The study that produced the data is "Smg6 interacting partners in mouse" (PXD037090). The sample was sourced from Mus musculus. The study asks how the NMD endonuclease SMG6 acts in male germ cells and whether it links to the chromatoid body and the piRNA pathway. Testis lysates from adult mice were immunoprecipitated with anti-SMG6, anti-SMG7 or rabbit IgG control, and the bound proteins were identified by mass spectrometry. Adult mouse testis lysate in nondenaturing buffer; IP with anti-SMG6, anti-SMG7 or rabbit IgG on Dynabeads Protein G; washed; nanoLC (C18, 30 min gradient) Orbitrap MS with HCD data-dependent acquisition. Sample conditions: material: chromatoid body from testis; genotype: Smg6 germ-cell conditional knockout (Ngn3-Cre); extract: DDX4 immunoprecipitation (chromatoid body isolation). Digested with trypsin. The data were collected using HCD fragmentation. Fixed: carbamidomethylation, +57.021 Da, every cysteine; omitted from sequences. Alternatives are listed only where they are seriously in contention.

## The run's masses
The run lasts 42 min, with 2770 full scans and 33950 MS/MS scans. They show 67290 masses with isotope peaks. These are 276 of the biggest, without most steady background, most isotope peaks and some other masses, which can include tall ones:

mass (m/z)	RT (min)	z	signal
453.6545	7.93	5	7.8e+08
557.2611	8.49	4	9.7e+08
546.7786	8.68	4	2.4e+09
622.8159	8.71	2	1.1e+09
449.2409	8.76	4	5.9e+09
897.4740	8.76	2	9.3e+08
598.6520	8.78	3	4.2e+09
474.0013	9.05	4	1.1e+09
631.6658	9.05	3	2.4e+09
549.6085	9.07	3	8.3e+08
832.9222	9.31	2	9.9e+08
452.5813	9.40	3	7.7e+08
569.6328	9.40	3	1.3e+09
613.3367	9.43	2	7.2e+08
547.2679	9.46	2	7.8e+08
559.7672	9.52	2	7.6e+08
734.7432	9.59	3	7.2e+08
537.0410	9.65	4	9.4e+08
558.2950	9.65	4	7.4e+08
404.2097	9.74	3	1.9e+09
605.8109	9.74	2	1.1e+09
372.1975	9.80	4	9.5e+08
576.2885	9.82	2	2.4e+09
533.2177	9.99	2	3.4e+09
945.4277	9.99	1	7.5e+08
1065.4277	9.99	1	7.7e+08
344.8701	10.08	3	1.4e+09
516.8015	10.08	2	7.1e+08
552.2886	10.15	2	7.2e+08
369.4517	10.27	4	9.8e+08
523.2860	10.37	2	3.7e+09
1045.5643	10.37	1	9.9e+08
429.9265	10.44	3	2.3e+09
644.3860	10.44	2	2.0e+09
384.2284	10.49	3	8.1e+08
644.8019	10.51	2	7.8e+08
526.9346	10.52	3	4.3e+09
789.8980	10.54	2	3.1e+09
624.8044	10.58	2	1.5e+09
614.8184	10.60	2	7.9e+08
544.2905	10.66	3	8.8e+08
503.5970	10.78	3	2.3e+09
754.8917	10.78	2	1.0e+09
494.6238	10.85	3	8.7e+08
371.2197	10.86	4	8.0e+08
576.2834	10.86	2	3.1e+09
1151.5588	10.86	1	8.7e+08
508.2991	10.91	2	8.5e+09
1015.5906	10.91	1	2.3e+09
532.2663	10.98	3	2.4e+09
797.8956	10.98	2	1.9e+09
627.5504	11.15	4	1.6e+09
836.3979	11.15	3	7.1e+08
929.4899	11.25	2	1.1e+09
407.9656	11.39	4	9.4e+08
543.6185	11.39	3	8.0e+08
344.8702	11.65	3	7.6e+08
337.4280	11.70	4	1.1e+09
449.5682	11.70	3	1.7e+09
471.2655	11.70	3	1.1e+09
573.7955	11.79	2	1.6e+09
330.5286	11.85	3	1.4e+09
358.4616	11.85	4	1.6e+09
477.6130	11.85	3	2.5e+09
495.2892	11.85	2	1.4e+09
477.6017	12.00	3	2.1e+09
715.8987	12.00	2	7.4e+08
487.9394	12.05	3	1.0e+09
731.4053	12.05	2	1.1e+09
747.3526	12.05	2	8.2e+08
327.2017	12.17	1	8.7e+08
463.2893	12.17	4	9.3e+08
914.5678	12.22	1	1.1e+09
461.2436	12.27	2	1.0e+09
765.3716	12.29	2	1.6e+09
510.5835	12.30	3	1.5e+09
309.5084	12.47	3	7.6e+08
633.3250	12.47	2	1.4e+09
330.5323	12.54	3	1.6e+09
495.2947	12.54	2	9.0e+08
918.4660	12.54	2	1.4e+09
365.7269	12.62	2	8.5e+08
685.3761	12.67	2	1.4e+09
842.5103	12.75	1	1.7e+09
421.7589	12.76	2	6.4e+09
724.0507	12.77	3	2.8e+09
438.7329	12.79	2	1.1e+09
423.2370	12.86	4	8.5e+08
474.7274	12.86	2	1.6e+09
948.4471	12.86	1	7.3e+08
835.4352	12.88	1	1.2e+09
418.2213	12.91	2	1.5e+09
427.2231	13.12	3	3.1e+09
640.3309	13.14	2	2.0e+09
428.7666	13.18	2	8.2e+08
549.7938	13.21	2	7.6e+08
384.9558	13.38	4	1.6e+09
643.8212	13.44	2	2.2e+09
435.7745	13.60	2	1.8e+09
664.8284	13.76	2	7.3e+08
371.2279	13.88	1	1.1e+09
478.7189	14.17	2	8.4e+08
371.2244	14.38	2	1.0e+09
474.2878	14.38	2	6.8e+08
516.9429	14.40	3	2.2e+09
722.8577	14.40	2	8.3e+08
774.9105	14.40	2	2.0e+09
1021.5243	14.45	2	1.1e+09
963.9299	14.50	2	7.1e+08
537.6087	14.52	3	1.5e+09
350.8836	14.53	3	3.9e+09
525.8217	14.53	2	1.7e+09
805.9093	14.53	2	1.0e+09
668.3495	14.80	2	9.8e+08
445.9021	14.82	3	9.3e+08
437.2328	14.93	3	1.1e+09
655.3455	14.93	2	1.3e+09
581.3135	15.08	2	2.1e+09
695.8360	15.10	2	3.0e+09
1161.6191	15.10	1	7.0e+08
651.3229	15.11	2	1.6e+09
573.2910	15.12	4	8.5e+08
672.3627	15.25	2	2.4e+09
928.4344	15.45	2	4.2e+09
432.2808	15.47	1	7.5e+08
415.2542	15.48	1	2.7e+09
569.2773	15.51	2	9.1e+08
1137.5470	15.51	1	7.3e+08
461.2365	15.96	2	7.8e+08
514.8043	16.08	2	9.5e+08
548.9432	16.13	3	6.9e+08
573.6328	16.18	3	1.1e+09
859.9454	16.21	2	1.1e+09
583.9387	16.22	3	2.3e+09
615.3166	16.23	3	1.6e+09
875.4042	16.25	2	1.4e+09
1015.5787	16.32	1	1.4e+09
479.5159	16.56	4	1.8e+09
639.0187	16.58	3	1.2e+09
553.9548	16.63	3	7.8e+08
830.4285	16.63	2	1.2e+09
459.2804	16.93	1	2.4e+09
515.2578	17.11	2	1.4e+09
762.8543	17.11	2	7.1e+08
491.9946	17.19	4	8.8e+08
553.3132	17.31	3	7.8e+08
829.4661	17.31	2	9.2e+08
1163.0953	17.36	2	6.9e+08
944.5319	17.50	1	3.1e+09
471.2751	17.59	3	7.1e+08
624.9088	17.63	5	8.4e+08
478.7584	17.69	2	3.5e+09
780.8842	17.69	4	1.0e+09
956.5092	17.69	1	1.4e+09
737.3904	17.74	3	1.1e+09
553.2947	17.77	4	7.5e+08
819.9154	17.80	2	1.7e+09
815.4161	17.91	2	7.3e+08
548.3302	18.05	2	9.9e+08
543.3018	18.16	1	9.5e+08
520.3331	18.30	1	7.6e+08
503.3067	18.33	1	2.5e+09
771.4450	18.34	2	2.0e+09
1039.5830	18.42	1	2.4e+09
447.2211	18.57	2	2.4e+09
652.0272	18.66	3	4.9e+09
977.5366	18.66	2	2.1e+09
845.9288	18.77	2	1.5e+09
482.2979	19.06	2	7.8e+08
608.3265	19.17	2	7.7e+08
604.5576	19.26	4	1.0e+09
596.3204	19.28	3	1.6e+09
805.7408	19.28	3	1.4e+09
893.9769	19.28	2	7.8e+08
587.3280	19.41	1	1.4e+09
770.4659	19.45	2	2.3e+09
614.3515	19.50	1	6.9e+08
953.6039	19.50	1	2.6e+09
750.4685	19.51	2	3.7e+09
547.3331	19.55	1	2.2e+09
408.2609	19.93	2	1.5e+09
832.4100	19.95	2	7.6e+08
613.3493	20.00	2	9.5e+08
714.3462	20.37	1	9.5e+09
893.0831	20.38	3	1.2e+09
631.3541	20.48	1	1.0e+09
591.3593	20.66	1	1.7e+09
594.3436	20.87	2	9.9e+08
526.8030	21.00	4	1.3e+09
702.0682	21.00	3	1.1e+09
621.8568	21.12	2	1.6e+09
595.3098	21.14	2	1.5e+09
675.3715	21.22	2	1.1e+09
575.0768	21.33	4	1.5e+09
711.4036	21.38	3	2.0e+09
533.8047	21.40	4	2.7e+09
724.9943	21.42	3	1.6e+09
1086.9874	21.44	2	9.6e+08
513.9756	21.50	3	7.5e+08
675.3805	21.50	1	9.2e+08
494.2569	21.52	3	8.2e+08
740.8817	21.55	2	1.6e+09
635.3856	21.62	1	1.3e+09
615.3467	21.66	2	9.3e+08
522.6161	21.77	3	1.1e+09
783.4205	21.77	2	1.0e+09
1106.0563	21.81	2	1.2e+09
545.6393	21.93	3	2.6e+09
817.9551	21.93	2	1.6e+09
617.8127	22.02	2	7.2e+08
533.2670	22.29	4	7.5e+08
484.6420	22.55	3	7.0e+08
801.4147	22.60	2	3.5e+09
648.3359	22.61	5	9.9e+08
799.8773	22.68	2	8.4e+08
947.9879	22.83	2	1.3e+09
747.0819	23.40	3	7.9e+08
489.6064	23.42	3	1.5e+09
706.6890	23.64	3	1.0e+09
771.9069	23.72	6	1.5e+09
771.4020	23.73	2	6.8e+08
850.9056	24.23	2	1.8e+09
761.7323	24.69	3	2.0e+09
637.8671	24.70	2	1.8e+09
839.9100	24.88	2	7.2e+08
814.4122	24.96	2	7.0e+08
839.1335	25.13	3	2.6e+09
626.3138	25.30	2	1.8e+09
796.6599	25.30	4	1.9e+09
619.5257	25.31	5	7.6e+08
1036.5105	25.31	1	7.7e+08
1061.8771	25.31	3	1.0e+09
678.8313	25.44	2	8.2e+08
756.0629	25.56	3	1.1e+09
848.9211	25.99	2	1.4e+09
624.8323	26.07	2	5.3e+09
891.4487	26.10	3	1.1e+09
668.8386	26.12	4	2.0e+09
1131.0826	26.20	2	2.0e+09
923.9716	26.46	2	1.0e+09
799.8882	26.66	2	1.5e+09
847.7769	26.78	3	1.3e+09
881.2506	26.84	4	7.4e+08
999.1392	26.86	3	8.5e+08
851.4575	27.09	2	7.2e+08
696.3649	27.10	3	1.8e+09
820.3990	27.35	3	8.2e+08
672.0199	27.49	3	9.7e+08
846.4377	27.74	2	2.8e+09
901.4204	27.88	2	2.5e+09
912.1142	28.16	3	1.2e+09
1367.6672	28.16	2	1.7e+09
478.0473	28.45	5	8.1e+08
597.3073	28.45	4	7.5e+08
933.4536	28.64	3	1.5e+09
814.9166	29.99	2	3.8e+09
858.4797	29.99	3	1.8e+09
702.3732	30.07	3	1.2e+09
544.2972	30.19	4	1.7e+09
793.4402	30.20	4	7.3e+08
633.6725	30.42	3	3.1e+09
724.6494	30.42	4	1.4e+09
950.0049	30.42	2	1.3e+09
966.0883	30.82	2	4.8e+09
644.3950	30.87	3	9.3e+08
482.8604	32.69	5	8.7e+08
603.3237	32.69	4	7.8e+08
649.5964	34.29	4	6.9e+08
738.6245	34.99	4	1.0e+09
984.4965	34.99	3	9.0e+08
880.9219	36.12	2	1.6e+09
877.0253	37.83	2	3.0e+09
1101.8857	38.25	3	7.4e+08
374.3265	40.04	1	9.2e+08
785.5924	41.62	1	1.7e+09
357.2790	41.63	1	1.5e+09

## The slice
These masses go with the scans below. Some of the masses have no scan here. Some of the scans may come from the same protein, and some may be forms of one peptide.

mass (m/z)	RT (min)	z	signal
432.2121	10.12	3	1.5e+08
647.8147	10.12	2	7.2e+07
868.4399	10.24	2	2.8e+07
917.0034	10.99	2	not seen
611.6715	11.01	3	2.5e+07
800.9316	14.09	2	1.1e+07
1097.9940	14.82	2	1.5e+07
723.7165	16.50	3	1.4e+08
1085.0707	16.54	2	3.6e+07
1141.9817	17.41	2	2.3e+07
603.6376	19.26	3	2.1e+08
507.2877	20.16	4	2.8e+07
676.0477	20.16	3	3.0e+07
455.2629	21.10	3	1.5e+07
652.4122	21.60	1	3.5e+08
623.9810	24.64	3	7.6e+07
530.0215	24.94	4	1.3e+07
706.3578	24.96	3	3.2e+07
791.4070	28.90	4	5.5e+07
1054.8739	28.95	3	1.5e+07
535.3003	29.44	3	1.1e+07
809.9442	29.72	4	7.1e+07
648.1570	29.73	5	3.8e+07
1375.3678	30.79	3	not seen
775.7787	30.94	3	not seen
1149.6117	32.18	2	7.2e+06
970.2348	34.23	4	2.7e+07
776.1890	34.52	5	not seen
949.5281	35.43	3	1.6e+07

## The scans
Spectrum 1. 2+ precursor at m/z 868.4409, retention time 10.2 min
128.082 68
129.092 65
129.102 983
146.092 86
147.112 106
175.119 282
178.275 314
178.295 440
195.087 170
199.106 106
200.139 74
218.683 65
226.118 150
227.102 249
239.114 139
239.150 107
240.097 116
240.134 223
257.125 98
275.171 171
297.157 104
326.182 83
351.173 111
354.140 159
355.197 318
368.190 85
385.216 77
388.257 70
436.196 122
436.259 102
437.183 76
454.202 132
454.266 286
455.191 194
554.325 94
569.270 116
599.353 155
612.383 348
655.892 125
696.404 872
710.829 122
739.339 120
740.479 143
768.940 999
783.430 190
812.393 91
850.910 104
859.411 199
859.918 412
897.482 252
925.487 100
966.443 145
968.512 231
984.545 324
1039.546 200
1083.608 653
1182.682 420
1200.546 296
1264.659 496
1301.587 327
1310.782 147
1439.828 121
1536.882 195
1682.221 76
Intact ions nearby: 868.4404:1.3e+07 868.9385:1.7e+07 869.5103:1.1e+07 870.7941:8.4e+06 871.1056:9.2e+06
Assignment: QQNTPQAANSPPNIGAK
P(correct): 99%
Other possibilities: none
Protein: Lysine-specific demethylase 3A (Kdm3a, Q6PCM1)
Annotated peaks: 129.102 (y1-H2O), 147.112 (y1), 200.139 (y2-H2O), 239.114 (b2-H2O), 240.097 (b2-NH3), 257.125 (b2), 275.171 (y3), 297.157 (internal PQA), 354.140 (b3-NH3), 368.190 (internal PQAA), 388.257 (y4), 454.202 (b4-H2O), 455.191 (b4-NH3), 569.270 (b5), 599.353 (y6), 696.404 (y7), 783.430 (y8), 859.918 (precursor-NH3++), 897.482 (y9), 968.512 (y10), 1039.546 (y11), 1264.659 (y13)

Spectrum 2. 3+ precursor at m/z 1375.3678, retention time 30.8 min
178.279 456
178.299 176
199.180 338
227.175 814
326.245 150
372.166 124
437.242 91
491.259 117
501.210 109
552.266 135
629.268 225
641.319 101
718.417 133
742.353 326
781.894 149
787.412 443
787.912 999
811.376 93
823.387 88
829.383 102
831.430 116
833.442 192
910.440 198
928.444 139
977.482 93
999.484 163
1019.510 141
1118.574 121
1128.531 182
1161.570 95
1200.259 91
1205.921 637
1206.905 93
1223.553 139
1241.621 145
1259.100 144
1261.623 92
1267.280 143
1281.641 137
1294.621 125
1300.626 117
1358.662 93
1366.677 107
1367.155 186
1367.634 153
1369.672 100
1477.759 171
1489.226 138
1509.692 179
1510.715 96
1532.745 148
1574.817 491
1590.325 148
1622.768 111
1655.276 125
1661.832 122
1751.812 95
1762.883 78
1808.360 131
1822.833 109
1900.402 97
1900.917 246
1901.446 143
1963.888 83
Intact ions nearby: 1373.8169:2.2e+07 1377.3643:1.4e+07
Assignment: unidentified

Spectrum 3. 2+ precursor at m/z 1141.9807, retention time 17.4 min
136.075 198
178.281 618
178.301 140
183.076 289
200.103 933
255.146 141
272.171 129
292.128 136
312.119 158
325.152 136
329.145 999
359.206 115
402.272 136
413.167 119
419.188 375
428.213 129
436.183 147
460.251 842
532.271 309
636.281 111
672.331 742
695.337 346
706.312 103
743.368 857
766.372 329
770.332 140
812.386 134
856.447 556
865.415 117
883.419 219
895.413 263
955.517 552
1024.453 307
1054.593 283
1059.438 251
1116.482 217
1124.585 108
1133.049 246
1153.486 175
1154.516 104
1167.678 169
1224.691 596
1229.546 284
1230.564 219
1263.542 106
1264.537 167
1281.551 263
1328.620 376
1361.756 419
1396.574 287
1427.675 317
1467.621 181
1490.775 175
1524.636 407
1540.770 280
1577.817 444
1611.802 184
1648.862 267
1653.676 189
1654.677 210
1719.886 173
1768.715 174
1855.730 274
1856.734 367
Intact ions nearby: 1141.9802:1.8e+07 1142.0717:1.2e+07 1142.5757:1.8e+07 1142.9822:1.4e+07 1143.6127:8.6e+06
Assignment: AQEVSDEGADQEEEAYLRED
P(correct): 99%
Other possibilities: none
Protein: Diablo IAP-binding mitochondrial protein (Diablo, Q9JIQ3)
Annotated peaks: 136.075 (imm. Y), 183.076 (b2-NH3), 200.103 (b2), 312.119 (b3-NH3), 329.145 (b3), 419.188 (y3), 428.213 (b4), 532.271 (y4), 695.337 (y5), 766.372 (y6), 895.413 (y7), 1024.453 (y8), 1153.486 (y9), 1263.542 (y10-H2O), 1264.537 (y10-NH3), 1281.551 (y10), 1396.574 (y11), 1467.621 (y12), 1524.636 (y13), 1653.676 (y14), 1654.677 (y14 13C), 1768.715 (y15), 1855.730 (y16), 1856.734 (y16 13C)
Further peaks fit a co-eluting peptide: SGYQQAASEHGLVVIAPDTSPR, charge 2, m/z 1142.07; its peaks: 272.171 (y2), 359.206 (y3), 436.183 (b4), 460.251 (y4), 672.331 (y6), 706.312 (b7), 743.368 (y7), 856.447 (y8), 955.517 (y9), 1167.678 (y11), 1224.691 (y12), 1229.546 (b12), 1328.620 (b13), 1361.756 (y13), 1540.770 (b15), 1577.817 (y15), 1611.802 (b16), 1648.862 (y16), 1719.886 (y17)

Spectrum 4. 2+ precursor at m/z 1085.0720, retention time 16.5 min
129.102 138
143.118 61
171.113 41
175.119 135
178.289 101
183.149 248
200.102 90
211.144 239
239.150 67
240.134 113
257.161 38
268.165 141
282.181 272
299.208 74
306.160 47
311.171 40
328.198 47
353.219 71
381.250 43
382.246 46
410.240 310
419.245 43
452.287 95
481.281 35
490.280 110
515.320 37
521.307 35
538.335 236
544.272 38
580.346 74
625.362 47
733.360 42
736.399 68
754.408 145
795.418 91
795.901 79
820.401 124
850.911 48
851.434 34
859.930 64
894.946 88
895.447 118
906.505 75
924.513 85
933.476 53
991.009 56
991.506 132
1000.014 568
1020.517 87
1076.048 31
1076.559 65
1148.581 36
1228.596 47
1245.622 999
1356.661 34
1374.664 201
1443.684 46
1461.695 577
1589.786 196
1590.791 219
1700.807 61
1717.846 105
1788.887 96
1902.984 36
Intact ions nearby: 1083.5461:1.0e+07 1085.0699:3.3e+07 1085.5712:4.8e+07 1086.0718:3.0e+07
Assignment: AVPIAQKSEPQSLSNEALMR
P(correct): 99%
Other possibilities: none
Protein: Diablo IAP-binding mitochondrial protein (Diablo, Q9JIQ3)
Annotated peaks: 143.118 (a2), 171.113 (b2), 175.119 (y1), 183.149 (internal PI-CO), 200.102 (internal AQ), 211.144 (internal PI), 257.161 (internal QK), 268.165 (b3), 282.181 (internal PIA), 306.160 (y2), 328.198 (internal AQK), 381.250 (b4), 410.240 (internal PIAQ), 419.245 (y3), 452.287 (b5), 490.280 (y4), 538.335 (internal PIAQK), 580.346 (b6), 625.362 (internal PIAQKS), 733.360 (y6), 820.401 (y7), 850.911 (y15-NH3++), 894.946 (y16++), 895.447 (y16++ 13C), 906.505 (b9-H2O), 924.513 (b9), 933.476 (y8), 991.009 (y18-H2O++), 991.506 (y18-NH3++), 1000.014 (y18++), 1020.517 (y9), 1076.048 (precursor-H2O++), 1076.559 (precursor-NH3++), 1148.581 (y10), 1228.596 (y11-NH3), 1245.622 (y11), 1356.661 (y12-H2O), 1374.664 (y12), 1443.684 (y13-H2O), 1461.695 (y13), 1589.786 (y14), 1590.791 (y14 13C), 1700.807 (y15-NH3), 1717.846 (y15), 1788.887 (y16)

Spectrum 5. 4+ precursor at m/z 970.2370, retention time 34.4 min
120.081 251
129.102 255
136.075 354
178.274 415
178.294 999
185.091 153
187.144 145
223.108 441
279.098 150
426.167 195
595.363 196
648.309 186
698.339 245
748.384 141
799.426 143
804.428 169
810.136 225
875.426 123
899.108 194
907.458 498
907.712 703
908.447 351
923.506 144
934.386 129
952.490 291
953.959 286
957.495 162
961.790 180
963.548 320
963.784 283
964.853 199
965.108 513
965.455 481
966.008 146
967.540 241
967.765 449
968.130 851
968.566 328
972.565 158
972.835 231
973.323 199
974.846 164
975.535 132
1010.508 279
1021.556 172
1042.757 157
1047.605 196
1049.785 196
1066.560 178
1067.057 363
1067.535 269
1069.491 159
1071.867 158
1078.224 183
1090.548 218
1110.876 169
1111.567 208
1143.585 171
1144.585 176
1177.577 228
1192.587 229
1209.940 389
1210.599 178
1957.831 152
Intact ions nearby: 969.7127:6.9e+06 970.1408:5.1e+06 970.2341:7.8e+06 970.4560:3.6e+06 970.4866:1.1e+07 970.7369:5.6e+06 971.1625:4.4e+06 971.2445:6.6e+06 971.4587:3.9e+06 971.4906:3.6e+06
Assignment: SYPSLTTKVEESGEHVILGTGELYLDCVMHDLRK picked at isotope +1
P(correct): 60%
Other possibilities: none
Protein: 116 kDa U5 small nuclear ribonucleoprotein component (Eftud2, O08810), if the peptide is right
Annotated peaks: 129.102 (y1-H2O), 136.075 (imm. Y), 223.108 (a2), 799.426 (y6), 907.458 (y32++++), 907.712 (y32++++ 13C), 953.959 (y16++), 1010.508 (y17++), 1067.057 (y18++)

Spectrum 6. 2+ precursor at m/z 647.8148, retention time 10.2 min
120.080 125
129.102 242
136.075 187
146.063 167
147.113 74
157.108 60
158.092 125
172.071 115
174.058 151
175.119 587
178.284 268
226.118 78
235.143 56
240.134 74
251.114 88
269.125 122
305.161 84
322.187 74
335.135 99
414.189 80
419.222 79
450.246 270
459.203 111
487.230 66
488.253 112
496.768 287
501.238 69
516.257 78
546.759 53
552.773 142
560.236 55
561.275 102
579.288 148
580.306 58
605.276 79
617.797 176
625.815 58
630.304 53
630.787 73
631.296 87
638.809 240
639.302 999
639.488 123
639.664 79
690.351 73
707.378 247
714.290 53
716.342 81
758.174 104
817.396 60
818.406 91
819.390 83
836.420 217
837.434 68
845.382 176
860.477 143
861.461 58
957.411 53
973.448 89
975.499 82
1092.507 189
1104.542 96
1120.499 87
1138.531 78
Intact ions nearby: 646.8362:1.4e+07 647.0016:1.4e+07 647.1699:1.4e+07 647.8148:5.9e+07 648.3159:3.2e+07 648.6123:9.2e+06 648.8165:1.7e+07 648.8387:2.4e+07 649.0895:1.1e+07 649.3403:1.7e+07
Assignment: [Acetyl]-MEREKEQFR
P(correct): 99%
Other possibilities: none
Protein: a variant or close relative of Heterogeneous nuclear ribonucleoproteins A2/B1 (Hnrnpa2b1, O88569)
Annotated peaks: 120.080 (imm. F), 146.063 (a1), 157.108 (y1-H2O), 158.092 (y1-NH3), 174.058 (b1), 175.119 (y1), 305.161 (y2-NH3), 322.187 (y2), 414.189 (b6-H2O++), 450.246 (y3), 459.203 (b3), 487.230 (b7++), 488.253 (y7-NH3++), 496.768 (y7++), 552.773 (y8-NH3++), 561.275 (y4-H2O), 579.288 (y4), 638.809 (precursor-H2O++), 639.302 (precursor-NH3++), 690.351 (y5-NH3), 707.378 (y5), 716.342 (b5), 818.406 (y6-H2O), 819.390 (y6-NH3), 836.420 (y6), 845.382 (b6), 973.448 (b7), 975.499 (y7-NH3), 1092.507 (a8), 1104.542 (y8-NH3), 1120.499 (b8)

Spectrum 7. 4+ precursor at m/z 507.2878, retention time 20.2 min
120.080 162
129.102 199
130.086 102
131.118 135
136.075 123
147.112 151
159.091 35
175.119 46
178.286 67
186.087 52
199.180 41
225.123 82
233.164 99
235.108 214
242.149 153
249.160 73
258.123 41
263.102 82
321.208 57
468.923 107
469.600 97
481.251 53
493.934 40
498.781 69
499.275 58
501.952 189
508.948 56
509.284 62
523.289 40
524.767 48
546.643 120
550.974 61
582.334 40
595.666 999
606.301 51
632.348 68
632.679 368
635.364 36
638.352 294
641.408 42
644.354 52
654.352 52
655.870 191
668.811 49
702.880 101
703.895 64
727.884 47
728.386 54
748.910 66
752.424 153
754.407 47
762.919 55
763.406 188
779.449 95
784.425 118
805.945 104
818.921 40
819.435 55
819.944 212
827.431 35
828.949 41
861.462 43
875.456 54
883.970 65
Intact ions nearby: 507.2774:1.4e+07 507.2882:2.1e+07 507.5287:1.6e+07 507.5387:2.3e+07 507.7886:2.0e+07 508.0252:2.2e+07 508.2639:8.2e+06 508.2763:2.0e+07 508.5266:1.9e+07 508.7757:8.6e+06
Assignment: LQFIADRCPPLRVEALK
P(correct): 90%
Other possibilities: none
Protein: COP9 signalosome complex subunit 1 (Gps1, Q99LD4)
Annotated peaks: 120.080 (imm. F), 129.102 (y1-H2O), 130.086 (y1-NH3), 147.112 (y1), 225.123 (b2-NH3), 242.149 (b2), 508.948 (y13+++), 509.284 (y13+++ 13C), 546.643 (y14+++), 595.666 (y15+++), 638.352 (y16+++), 754.407 (y13-NH3++), 762.919 (y13++), 875.456 (b15-NH3++), 883.970 (b15++)

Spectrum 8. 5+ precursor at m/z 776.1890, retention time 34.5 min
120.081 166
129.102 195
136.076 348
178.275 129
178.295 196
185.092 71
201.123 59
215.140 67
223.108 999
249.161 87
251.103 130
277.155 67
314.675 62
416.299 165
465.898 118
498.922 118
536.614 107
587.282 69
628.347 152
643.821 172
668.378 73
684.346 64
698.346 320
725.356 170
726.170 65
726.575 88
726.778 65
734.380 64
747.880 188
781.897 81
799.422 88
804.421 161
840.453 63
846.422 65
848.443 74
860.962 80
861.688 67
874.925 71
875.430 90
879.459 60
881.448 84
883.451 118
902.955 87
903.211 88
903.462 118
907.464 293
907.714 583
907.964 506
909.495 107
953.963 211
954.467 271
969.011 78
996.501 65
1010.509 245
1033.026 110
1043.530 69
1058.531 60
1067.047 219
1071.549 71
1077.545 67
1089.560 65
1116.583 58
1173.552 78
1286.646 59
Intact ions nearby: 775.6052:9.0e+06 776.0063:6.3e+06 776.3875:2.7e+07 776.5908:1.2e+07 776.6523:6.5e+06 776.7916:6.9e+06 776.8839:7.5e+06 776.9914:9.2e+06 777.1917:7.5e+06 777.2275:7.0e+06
Assignment: SYPSLTTKVEESGEHVILGTGELYLDCVMHDLRK
P(correct): 90%
Other possibilities: none
Protein: 116 kDa U5 small nuclear ribonucleoprotein component (Eftud2, O08810)
Annotated peaks: 129.102 (y1-H2O), 136.076 (imm. Y), 223.108 (a2), 251.103 (b2), 416.299 (y3), 587.282 (y9++), 643.821 (y10++), 668.378 (y5), 725.356 (y11++), 726.170 (y32^5), 781.897 (y12++), 799.422 (y6), 846.422 (y13++), 874.925 (y14++), 875.430 (y14++ 13C), 881.448 (y23+++), 953.963 (y16++), 954.467 (y16++ 13C), 1010.509 (y17++), 1058.531 (y8), 1067.047 (y18++), 1089.560 (b10-NH3), 1116.583 (y19++), 1173.552 (y9), 1286.646 (y10)

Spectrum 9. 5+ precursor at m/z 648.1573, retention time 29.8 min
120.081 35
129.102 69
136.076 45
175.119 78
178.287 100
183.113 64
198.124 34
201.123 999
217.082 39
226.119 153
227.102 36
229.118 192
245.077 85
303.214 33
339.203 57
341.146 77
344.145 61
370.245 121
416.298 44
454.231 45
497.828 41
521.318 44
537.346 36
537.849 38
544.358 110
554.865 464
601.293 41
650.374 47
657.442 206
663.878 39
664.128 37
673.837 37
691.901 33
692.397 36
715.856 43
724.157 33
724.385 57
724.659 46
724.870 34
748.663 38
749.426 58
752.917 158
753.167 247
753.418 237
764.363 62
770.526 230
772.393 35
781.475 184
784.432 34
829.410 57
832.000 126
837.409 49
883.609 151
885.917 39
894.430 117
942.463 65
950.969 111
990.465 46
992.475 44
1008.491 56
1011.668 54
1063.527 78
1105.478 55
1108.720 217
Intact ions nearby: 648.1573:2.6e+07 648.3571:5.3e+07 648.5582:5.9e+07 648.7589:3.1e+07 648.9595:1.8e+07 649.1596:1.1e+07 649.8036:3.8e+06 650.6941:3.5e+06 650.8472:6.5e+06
Assignment: LCNYLSHHLTISPQSGNFRQLLLQRLK
P(correct): 60%
Other possibilities: none
Protein: Polyadenylate binding protein-interacting protein 1 (Paip1, G3UZS6), if the peptide is right
Annotated peaks: 120.081 (imm. F), 129.102 (y1-H2O), 136.076 (imm. Y), 416.298 (y3), 497.828 (y8-NH3++), 544.358 (y4), 657.442 (y5), 770.526 (y6), 883.609 (y7), 1011.668 (y8)

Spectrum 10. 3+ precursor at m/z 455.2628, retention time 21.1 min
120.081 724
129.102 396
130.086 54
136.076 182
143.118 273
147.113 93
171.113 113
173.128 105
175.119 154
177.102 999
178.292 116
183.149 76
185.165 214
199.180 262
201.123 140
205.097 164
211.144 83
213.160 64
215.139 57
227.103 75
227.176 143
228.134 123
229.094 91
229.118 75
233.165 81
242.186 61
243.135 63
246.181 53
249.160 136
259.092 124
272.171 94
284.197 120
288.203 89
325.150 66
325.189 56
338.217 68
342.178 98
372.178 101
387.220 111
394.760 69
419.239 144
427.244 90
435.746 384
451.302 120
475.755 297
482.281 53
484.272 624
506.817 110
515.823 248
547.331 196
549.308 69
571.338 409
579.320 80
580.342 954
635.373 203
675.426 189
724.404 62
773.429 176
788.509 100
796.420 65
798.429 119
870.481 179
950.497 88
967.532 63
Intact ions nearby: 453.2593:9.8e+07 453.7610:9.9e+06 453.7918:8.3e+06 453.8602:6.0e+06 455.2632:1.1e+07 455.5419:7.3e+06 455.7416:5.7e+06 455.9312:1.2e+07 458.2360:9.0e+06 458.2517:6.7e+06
Assignment: GFEEIIKKFPR
P(correct): 99%
Other possibilities: none
Protein: Mitochondrial import receptor subunit TOM70 (Tomm70, Q9CZW5)
Annotated peaks: 120.081 (imm. F), 175.119 (y1), 177.102 (a2), 199.180 (internal II-CO), 205.097 (b2), 215.139 (internal EI-CO), 227.176 (internal II), 242.186 (internal IK), 243.135 (internal EI), 259.092 (internal EE), 272.171 (y2), 338.217 (y5++), 372.178 (internal EEI), 394.760 (y6++), 419.239 (y3), 451.302 (y7++), 506.817 (y8-H2O++), 515.823 (y8++), 547.331 (y4), 571.338 (y9-H2O++), 580.342 (y9++), 675.426 (y5), 788.509 (y6)

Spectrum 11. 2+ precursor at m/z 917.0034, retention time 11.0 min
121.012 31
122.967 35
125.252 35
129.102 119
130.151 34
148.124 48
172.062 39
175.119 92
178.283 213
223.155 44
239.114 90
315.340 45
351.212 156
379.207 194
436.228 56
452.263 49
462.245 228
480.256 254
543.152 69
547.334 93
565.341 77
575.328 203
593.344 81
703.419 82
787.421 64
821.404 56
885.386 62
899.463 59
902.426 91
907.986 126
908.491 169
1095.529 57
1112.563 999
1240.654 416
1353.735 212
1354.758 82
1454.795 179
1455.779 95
Assignment: AGIHTIKPIAGNQEVER
P(correct): 90%
Other possibilities: none
Protein: Cation channel sperm-associated auxiliary subunit epsilon (Catspere, P0DP43)
Annotated peaks: 175.119 (y1), 239.114 (internal HT), 351.212 (a4), 379.207 (b4), 452.263 (a5), 462.245 (b5-H2O), 480.256 (b5), 565.341 (a6), 575.328 (b6-H2O), 593.344 (b6), 703.419 (b7-H2O), 787.421 (y14-H2O++), 902.426 (y8), 907.986 (precursor-H2O++), 908.491 (precursor-NH3++), 1095.529 (y10-NH3), 1112.563 (y10), 1240.654 (y11), 1353.735 (y12), 1454.795 (y13)

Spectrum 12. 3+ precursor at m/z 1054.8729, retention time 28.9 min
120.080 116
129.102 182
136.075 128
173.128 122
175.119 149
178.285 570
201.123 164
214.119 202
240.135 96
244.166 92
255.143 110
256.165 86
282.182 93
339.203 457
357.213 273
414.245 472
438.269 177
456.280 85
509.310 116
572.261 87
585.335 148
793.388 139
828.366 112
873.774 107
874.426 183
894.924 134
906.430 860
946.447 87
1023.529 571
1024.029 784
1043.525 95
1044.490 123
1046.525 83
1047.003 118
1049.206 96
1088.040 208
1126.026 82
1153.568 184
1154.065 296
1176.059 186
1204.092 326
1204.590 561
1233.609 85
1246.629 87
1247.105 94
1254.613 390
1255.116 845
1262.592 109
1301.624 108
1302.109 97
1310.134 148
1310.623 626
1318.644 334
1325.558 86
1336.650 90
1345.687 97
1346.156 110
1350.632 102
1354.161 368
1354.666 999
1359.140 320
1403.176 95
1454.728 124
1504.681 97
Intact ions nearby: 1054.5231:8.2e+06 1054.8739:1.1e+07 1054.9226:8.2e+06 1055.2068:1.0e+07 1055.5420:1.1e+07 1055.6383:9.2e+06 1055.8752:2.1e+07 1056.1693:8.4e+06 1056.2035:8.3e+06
Assignment: VGVTVAQTTMEPHLLEACVRDVLNDAAPR
P(correct): 90%
Other possibilities: none
Protein: Glutamine--tRNA ligase (Qars1, Q8BML9)
Annotated peaks: 129.102 (a2), 175.119 (y1), 240.135 (internal AAP), 255.143 (y2-NH3), 256.165 (b3), 339.203 (b4-H2O), 357.213 (b4), 414.245 (y4), 438.269 (b5-H2O), 456.280 (b5), 509.310 (b6-H2O), 793.388 (y14++), 1023.529 (y18++), 1024.029 (y18++ 13C), 1049.206 (precursor-NH3+++), 1088.040 (y19++), 1153.568 (y20++), 1154.065 (y20++ 13C), 1204.092 (b22++), 1204.590 (b22++ 13C), 1254.613 (y22++), 1255.116 (y22++ 13C), 1310.134 (y23-NH3++), 1318.644 (y23++), 1354.161 (y24++), 1354.666 (y24++ 13C)

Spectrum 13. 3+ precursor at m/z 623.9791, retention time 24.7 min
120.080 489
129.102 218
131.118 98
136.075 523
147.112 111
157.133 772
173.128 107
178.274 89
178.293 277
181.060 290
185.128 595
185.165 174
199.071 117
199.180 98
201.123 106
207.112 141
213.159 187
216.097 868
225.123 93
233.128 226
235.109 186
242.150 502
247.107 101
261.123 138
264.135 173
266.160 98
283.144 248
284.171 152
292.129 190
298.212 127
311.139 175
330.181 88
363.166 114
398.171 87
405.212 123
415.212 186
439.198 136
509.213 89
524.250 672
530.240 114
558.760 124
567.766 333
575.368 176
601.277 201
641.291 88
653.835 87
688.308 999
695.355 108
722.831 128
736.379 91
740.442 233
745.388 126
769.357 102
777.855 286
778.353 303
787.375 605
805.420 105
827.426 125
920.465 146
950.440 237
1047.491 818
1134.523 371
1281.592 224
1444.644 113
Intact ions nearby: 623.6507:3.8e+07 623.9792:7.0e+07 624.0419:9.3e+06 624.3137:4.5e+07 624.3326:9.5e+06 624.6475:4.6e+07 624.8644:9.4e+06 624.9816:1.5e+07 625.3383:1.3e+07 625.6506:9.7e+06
Assignment: ALIQYFSPYVSADMHK
P(correct): 99%
Other possibilities: none
Protein: COP9 signalosome complex subunit 1 (Gps1, Q99LD4)
Annotated peaks: 120.080 (imm. F), 129.102 (y1-H2O), 136.075 (imm. Y), 147.112 (y1), 157.133 (a2), 185.128 (b2), 207.112 (internal FS-CO), 233.128 (internal PY-CO), 235.109 (internal FS), 242.150 (internal IQ), 261.123 (internal PY), 264.135 (internal QY-CO), 266.160 (y2-H2O), 283.144 (internal YF-CO), 284.171 (y2), 292.129 (internal QY), 298.212 (b3), 311.139 (internal YF), 398.171 (internal YFS), 405.212 (internal IQY), 415.212 (y3), 439.198 (internal QYF), 524.250 (y9++), 530.240 (y4), 558.760 (y10-H2O++), 567.766 (y10++), 601.277 (y5), 688.308 (y6), 722.831 (y12++), 777.855 (y13-H2O++), 778.353 (y13-NH3++), 787.375 (y7), 805.420 (b7-H2O), 950.440 (y8), 1047.491 (y9), 1134.523 (y10), 1281.592 (y11), 1444.644 (y12)

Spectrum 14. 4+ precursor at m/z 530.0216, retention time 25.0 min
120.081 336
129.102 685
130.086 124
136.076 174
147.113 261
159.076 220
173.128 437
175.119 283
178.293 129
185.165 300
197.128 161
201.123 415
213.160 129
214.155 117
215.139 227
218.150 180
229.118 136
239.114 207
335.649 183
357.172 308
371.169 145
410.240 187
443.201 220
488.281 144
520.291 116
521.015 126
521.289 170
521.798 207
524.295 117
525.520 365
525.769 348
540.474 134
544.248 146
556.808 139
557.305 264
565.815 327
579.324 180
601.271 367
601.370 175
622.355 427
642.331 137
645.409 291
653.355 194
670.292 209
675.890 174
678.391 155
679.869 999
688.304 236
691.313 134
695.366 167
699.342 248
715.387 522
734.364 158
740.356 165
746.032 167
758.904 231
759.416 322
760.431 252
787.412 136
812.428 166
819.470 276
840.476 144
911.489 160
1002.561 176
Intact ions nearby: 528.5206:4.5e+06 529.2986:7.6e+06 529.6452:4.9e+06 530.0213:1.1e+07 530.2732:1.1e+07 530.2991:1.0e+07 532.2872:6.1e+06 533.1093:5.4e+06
Assignment: GGRGDTGSADIQDLEKWLAK
P(correct): 99%
Other possibilities: none
Protein: Signal recognition particle receptor subunit beta (Srprb, P47758)
Annotated peaks: 129.102 (y1-H2O), 130.086 (y1-NH3), 147.113 (y1), 159.076 (internal TG), 201.123 (y2-NH3), 218.150 (y2), 229.118 (internal DI), 335.649 (b8-H2O++), 371.169 (b9-H2O++), 443.201 (b5), 525.520 (precursor-H2O++++), 525.769 (precursor-NH3++++), 544.248 (b6), 556.808 (y9-H2O++), 557.305 (y9-NH3++), 565.815 (y9++), 601.271 (b7), 622.355 (y10++), 645.409 (y5), 670.292 (b8-H2O), 679.869 (y11++), 688.304 (b8), 715.387 (y12++), 758.904 (y13++), 787.412 (y14++), 1002.561 (y8)

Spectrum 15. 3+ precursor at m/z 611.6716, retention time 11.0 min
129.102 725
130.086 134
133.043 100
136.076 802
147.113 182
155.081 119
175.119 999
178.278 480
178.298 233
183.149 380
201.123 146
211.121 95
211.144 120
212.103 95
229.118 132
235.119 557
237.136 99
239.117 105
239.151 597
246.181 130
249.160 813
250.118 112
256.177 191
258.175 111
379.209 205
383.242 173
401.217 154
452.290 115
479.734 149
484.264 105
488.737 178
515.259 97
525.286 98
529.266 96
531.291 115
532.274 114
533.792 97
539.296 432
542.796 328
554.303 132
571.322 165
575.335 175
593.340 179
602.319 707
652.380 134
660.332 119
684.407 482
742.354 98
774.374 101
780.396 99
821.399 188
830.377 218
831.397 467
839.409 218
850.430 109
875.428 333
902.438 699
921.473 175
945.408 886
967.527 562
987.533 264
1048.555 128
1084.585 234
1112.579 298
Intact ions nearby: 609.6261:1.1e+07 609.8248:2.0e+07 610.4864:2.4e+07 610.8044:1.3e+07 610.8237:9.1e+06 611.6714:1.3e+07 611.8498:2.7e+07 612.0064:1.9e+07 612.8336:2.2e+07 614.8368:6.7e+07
Same neutral mass as scan 11, in a different charge state and at about the same time. The peaks in common include that scan's b4, b6, y1, y8 and y10.
Assignment: AGIHTIKPIAGNQEVER
P(correct): 99%
Other possibilities: none
Protein: Cation channel sperm-associated auxiliary subunit epsilon (Catspere, P0DP43)
Annotated peaks: 175.119 (y1), 379.209 (b4), 531.291 (y14+++), 532.274 (y4), 575.335 (b6-H2O), 593.340 (b6), 660.332 (y5), 774.374 (y6), 831.397 (y7), 902.438 (y8), 1112.579 (y10)

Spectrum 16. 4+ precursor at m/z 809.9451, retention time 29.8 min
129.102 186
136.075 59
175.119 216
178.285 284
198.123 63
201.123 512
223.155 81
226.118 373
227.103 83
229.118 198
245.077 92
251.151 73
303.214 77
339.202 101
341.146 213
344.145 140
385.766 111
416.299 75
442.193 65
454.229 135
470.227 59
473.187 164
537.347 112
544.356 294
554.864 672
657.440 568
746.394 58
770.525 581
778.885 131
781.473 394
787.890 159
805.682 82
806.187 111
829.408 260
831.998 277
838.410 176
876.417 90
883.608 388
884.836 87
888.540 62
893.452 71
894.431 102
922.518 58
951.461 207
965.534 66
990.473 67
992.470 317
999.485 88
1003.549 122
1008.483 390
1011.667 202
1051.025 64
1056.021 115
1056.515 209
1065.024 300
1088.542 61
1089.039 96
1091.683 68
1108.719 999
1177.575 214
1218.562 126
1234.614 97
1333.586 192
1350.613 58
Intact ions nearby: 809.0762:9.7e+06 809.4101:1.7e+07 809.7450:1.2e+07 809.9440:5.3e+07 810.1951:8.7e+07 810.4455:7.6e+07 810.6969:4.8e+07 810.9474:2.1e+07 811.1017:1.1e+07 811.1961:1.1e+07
Assignment: LCNYLSHHLTISPQSGNFRQLLLQRLK
P(correct): 90%
Other possibilities: none
Protein: Polyadenylate binding protein-interacting protein 1 (Paip1, G3UZS6)
Annotated peaks: 129.102 (y1-H2O), 136.075 (imm. Y), 385.766 (y6++), 416.299 (y3), 544.356 (y4), 657.440 (y5), 770.525 (y6), 805.682 (precursor-NH3++++), 883.608 (y7), 1011.667 (y8), 1177.575 (b20++)

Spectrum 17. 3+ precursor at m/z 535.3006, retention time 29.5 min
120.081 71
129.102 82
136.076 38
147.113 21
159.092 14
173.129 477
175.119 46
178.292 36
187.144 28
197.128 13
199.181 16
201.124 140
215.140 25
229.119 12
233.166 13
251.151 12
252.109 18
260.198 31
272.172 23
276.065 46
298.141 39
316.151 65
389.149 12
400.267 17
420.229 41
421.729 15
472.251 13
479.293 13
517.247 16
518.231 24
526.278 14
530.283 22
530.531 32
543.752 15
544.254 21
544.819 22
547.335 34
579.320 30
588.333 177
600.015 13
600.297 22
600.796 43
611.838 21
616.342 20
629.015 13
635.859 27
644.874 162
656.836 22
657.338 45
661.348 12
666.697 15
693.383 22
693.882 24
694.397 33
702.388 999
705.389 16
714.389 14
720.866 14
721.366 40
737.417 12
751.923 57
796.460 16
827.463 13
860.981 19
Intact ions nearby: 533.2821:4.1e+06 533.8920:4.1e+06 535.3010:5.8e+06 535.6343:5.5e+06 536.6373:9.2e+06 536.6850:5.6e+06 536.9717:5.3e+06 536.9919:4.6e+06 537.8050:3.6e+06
Assignment: TVDISMILSEAIRR
P(correct): 99%
Other possibilities: none
Protein: Phosphoribosyl pyrophosphate synthase-associated protein 2 (Prpsap2, Q8R574)
Annotated peaks: 173.129 (a2), 175.119 (y1), 201.124 (b2), 229.119 (internal DI), 298.141 (b3-H2O), 316.151 (b3), 479.293 (y8++), 544.819 (y9++), 588.333 (y10++), 644.874 (y11++), 693.383 (y12-H2O++), 693.882 (y12-H2O++ 13C), 702.388 (y12++), 714.389 (y6-NH3), 751.923 (y13++)

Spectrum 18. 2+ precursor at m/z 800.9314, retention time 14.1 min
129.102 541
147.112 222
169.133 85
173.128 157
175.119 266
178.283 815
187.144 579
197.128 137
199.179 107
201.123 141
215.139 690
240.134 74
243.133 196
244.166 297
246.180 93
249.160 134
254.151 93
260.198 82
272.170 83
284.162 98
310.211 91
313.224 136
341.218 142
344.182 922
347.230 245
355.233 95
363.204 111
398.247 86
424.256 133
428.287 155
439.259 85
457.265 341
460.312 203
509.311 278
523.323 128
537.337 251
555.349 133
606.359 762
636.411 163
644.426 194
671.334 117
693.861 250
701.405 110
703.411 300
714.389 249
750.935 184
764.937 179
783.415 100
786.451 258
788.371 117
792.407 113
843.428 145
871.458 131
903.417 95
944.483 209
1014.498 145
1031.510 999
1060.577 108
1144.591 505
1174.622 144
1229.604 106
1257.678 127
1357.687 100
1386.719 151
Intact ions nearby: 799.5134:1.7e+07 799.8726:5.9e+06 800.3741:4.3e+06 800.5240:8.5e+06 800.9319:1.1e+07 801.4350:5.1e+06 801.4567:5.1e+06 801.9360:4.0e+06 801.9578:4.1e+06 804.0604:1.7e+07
Assignment: TLELISTEGERQPK
P(correct): 99%
Other possibilities: none
Protein: Nuclear pore complex protein Nup214 (Nup214, Q80U93)
Annotated peaks: 129.102 (y1-H2O), 147.112 (y1), 173.128 (internal IS-CO), 187.144 (a2), 197.128 (b2-H2O), 201.123 (internal IS), 215.139 (b2), 243.133 (internal LE), 244.166 (y2), 344.182 (b3), 439.259 (b4-H2O), 457.265 (b4), 693.861 (y12++), 714.389 (y6), 843.428 (y7), 944.483 (b9), 1031.510 (y9), 1144.591 (y10), 1257.678 (y11), 1357.687 (b12), 1386.719 (y12)

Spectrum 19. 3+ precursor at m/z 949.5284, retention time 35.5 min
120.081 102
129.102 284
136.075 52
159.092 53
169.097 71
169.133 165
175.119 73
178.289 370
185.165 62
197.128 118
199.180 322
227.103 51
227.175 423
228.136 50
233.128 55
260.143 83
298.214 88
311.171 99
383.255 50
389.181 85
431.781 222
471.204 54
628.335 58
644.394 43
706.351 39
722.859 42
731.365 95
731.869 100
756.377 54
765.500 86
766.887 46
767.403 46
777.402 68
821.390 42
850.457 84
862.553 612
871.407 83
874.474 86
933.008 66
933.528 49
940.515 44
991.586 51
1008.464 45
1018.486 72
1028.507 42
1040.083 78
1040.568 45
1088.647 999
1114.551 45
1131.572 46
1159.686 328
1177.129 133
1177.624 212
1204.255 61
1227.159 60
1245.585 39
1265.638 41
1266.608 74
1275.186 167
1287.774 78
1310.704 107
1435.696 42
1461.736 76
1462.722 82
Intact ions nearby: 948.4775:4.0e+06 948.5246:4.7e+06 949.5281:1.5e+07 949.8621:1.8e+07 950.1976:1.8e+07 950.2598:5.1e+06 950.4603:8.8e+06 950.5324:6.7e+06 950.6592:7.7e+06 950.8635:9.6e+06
Assignment: LLAPVNCTIADFLMKAPEPPPALIVR
P(correct): 90%
Other possibilities: none
Protein: 3'-5' RNA helicase YTHDC2 (Ythdc2, B2RR83)
Annotated peaks: 120.081 (imm. F), 169.097 (internal AP), 169.133 (internal PV-CO), 175.119 (y1), 197.128 (internal PV), 199.180 (a2), 227.103 (internal PE), 227.175 (b2), 260.143 (internal MK), 298.214 (b3), 311.171 (internal PVN), 383.255 (y7++), 431.781 (y8++), 471.204 (internal PVNC), 644.394 (y12++), 765.500 (y7), 850.457 (y23+++), 862.553 (y8), 991.586 (y9), 1040.083 (y19++), 1088.647 (y10), 1159.686 (y11), 1177.129 (y21++), 1177.624 (y21++ 13C), 1275.186 (y23++), 1287.774 (y12), 1310.704 (y24++)

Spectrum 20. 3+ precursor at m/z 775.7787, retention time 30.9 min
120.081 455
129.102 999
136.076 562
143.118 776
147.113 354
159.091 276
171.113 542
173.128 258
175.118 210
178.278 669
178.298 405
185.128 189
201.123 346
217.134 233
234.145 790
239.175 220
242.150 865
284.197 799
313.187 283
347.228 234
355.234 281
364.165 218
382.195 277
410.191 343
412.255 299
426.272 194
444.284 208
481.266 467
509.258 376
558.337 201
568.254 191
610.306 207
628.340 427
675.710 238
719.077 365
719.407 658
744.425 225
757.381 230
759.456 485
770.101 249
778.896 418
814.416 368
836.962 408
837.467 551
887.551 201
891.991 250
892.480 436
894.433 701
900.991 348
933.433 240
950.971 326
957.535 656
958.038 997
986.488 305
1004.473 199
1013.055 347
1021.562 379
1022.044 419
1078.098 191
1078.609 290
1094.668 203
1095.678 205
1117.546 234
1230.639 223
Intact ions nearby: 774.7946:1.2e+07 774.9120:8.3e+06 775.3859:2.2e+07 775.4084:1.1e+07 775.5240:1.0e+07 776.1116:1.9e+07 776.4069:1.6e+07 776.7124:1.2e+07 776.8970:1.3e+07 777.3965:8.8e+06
Assignment: GLLQLQWKQDLDKGLELISK
P(correct): 99%
Other possibilities: none
Protein: Mitochondrial import receptor subunit TOM70 (Tomm70, Q9CZW5)
Annotated peaks: 129.102 (y1-H2O), 143.118 (a2), 147.113 (y1), 159.091 (imm. W), 171.113 (b2), 234.145 (y2), 284.197 (b3), 347.228 (y3), 355.234 (internal LLQ), 412.255 (b4), 444.284 (y8++), 558.337 (y10++), 719.077 (y18+++), 719.407 (y18+++ 13C), 759.456 (y7), 770.101 (precursor-NH3+++), 836.962 (y14++), 837.467 (y14++ 13C), 887.551 (y8), 891.991 (y15-H2O++), 892.480 (y15-NH3++), 900.991 (y15++), 957.535 (y16++), 958.038 (y16++ 13C), 1013.055 (y17-NH3++), 1021.562 (y17++), 1078.098 (y18++), 1078.609 (b9-NH3)

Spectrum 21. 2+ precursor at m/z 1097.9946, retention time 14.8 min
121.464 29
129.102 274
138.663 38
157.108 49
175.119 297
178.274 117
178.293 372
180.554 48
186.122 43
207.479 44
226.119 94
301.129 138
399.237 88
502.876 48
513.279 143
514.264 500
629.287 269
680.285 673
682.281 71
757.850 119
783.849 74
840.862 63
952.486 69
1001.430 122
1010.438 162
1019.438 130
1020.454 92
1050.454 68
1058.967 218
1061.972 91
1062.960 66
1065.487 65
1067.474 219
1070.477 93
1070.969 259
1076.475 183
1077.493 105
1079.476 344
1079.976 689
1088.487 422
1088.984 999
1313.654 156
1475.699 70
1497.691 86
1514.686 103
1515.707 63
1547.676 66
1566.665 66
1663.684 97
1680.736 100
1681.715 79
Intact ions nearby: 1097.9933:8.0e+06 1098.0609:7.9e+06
Assignment: unidentified

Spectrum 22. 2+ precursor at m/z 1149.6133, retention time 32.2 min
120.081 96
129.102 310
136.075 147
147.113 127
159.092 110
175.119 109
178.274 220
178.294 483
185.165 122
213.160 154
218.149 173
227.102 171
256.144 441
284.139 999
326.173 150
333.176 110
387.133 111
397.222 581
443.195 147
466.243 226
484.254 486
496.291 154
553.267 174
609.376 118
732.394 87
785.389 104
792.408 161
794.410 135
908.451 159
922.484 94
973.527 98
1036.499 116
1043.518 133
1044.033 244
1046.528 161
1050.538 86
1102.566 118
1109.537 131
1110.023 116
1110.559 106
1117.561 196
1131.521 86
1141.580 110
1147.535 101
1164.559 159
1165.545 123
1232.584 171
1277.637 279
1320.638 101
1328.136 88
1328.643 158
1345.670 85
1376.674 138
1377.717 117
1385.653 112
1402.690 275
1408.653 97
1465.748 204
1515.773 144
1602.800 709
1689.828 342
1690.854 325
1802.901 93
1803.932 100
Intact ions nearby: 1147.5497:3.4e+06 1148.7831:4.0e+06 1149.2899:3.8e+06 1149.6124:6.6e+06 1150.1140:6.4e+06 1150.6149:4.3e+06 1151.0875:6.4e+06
Assignment: VLPWLSPEVLQQNLQGYDAK
P(correct): 99%
Other possibilities: none
Protein: STE20-related kinase adapter protein alpha (Strada, Q3UUJ4)
Annotated peaks: 129.102 (y1-H2O), 136.075 (imm. Y), 147.113 (y1), 159.092 (imm. W), 185.165 (a2), 213.160 (b2), 218.149 (y2), 326.173 (internal PEV), 333.176 (y3), 397.222 (internal LPW), 484.254 (internal PWLS), 496.291 (b4), 553.267 (y5), 609.376 (b5), 794.410 (y7), 908.451 (y8), 1036.499 (y9), 1043.518 (y18++), 1147.535 (y10-NH3), 1164.559 (y10), 1277.637 (y11), 1602.800 (y14), 1689.828 (y15), 1802.901 (y16)

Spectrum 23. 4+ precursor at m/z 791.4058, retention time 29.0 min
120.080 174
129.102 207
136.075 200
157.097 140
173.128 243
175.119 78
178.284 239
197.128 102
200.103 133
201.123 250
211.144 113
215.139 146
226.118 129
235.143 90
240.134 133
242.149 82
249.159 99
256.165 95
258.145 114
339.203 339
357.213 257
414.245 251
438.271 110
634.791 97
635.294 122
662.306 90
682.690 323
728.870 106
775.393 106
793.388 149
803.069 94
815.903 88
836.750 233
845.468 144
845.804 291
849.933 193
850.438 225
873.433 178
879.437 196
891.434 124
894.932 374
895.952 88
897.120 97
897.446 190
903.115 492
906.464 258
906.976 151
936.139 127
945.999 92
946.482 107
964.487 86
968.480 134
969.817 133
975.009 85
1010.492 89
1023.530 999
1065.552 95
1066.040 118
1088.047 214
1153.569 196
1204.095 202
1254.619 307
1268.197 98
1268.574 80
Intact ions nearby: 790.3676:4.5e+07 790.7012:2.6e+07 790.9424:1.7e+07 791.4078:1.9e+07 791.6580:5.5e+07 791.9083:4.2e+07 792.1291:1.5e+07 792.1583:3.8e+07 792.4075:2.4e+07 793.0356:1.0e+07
The same neutral mass as scan 12, in a different charge state and at about the same time. The peaks in common include scan 12's b22++, y1, y4, y14++, y18++, y19++, y20++ and y22++.
Assignment: VGVTVAQTTMEPHLLEACVRDVLNDAAPR
P(correct): 99%
Other possibilities: none
Protein: Glutamine--tRNA ligase (Qars1, Q8BML9)
Annotated peaks: 129.102 (a2), 157.097 (b2), 173.128 (internal VT-CO), 175.119 (y1), 200.103 (internal AQ), 201.123 (internal VT), 240.134 (internal AAP), 256.165 (b3), 258.145 (internal GVT), 339.203 (b4-H2O), 357.213 (b4), 414.245 (y4), 438.271 (b5-H2O), 682.690 (y18+++), 728.870 (y13++), 793.388 (y14++), 803.069 (b22+++), 836.750 (y22+++), 849.933 (y15++), 850.438 (y15++ 13C), 879.437 (y23+++), 903.115 (y24+++), 906.464 (y16++), 936.139 (y25+++), 964.487 (b27+++), 969.817 (y26+++), 975.009 (y17++), 1010.492 (b19-NH3++), 1023.530 (y18++), 1088.047 (y19++), 1153.569 (y20++), 1204.095 (b22++), 1254.619 (y22++)

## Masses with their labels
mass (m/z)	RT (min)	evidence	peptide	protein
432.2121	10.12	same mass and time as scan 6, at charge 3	[Acetyl]-MEREKEQFR	a variant or close relative of Hnrnpa2b1
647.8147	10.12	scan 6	[Acetyl]-MEREKEQFR	a variant or close relative of Hnrnpa2b1
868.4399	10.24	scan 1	QQNTPQAANSPPNIGAK	Kdm3a
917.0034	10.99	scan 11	AGIHTIKPIAGNQEVER	Catspere
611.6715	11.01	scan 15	AGIHTIKPIAGNQEVER	Catspere
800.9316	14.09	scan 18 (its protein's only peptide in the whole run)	TLELISTEGERQPK	Nup214 (rests on one peptide)
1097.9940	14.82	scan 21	unassigned	-
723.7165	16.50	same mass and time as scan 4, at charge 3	AVPIAQKSEPQSLSNEALMR	Diablo
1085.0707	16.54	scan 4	AVPIAQKSEPQSLSNEALMR	Diablo
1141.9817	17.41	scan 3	AQEVSDEGADQEEEAYLRED	Diablo
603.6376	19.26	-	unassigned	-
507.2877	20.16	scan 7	LQFIADRCPPLRVEALK	Gps1
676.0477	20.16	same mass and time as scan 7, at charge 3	LQFIADRCPPLRVEALK	Gps1
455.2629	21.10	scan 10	GFEEIIKKFPR	Tomm70
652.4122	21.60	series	probably an ethoxylated polymer, in a series 44.026 Da apart in neutral mass	-
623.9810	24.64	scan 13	ALIQYFSPYVSADMHK	Gps1
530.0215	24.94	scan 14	GGRGDTGSADIQDLEKWLAK	Srprb
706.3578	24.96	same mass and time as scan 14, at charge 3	GGRGDTGSADIQDLEKWLAK	Srprb
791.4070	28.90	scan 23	VGVTVAQTTMEPHLLEACVRDVLNDAAPR	Qars1
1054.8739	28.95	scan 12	VGVTVAQTTMEPHLLEACVRDVLNDAAPR	Qars1
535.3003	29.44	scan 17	TVDISMILSEAIRR	Prpsap2
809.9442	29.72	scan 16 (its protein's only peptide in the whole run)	LCNYLSHHLTISPQSGNFRQLLLQRLK	Paip1 (rests on one peptide)
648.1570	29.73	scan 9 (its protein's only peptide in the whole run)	LCNYLSHHLTISPQSGNFRQLLLQRLK (uncertain)	Paip1, if the peptide is right (rests on one peptide)
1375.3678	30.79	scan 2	unassigned	-
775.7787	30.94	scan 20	GLLQLQWKQDLDKGLELISK	Tomm70
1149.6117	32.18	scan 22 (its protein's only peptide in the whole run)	VLPWLSPEVLQQNLQGYDAK	Strada (rests on one peptide)
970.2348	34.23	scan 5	SYPSLTTKVEESGEHVILGTGELYLDCVMHDLRK picked at isotope +1 (uncertain)	Eftud2, if the peptide is right
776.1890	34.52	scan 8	SYPSLTTKVEESGEHVILGTGELYLDCVMHDLRK	Eftud2
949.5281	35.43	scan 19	LLAPVNCTIADFLMKAPEPPPALIVR	Ythdc2

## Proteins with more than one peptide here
- Scans 3 and 4: 2 peptides of Diablo IAP-binding mitochondrial protein (Diablo, Q9JIQ3). These scans cover residues 54-73 and 218-237 of its 237 residues.
- Scans 7 and 13: 2 peptides of COP9 signalosome complex subunit 1 (Gps1, Q99LD4). These scans cover residues 44-60 and 353-368 of its 471 residues.
- Scans 10 and 20: 2 peptides of Mitochondrial import receptor subunit TOM70 (Tomm70, Q9CZW5). These scans cover residues 467-477 and 520-539 of its 611 residues.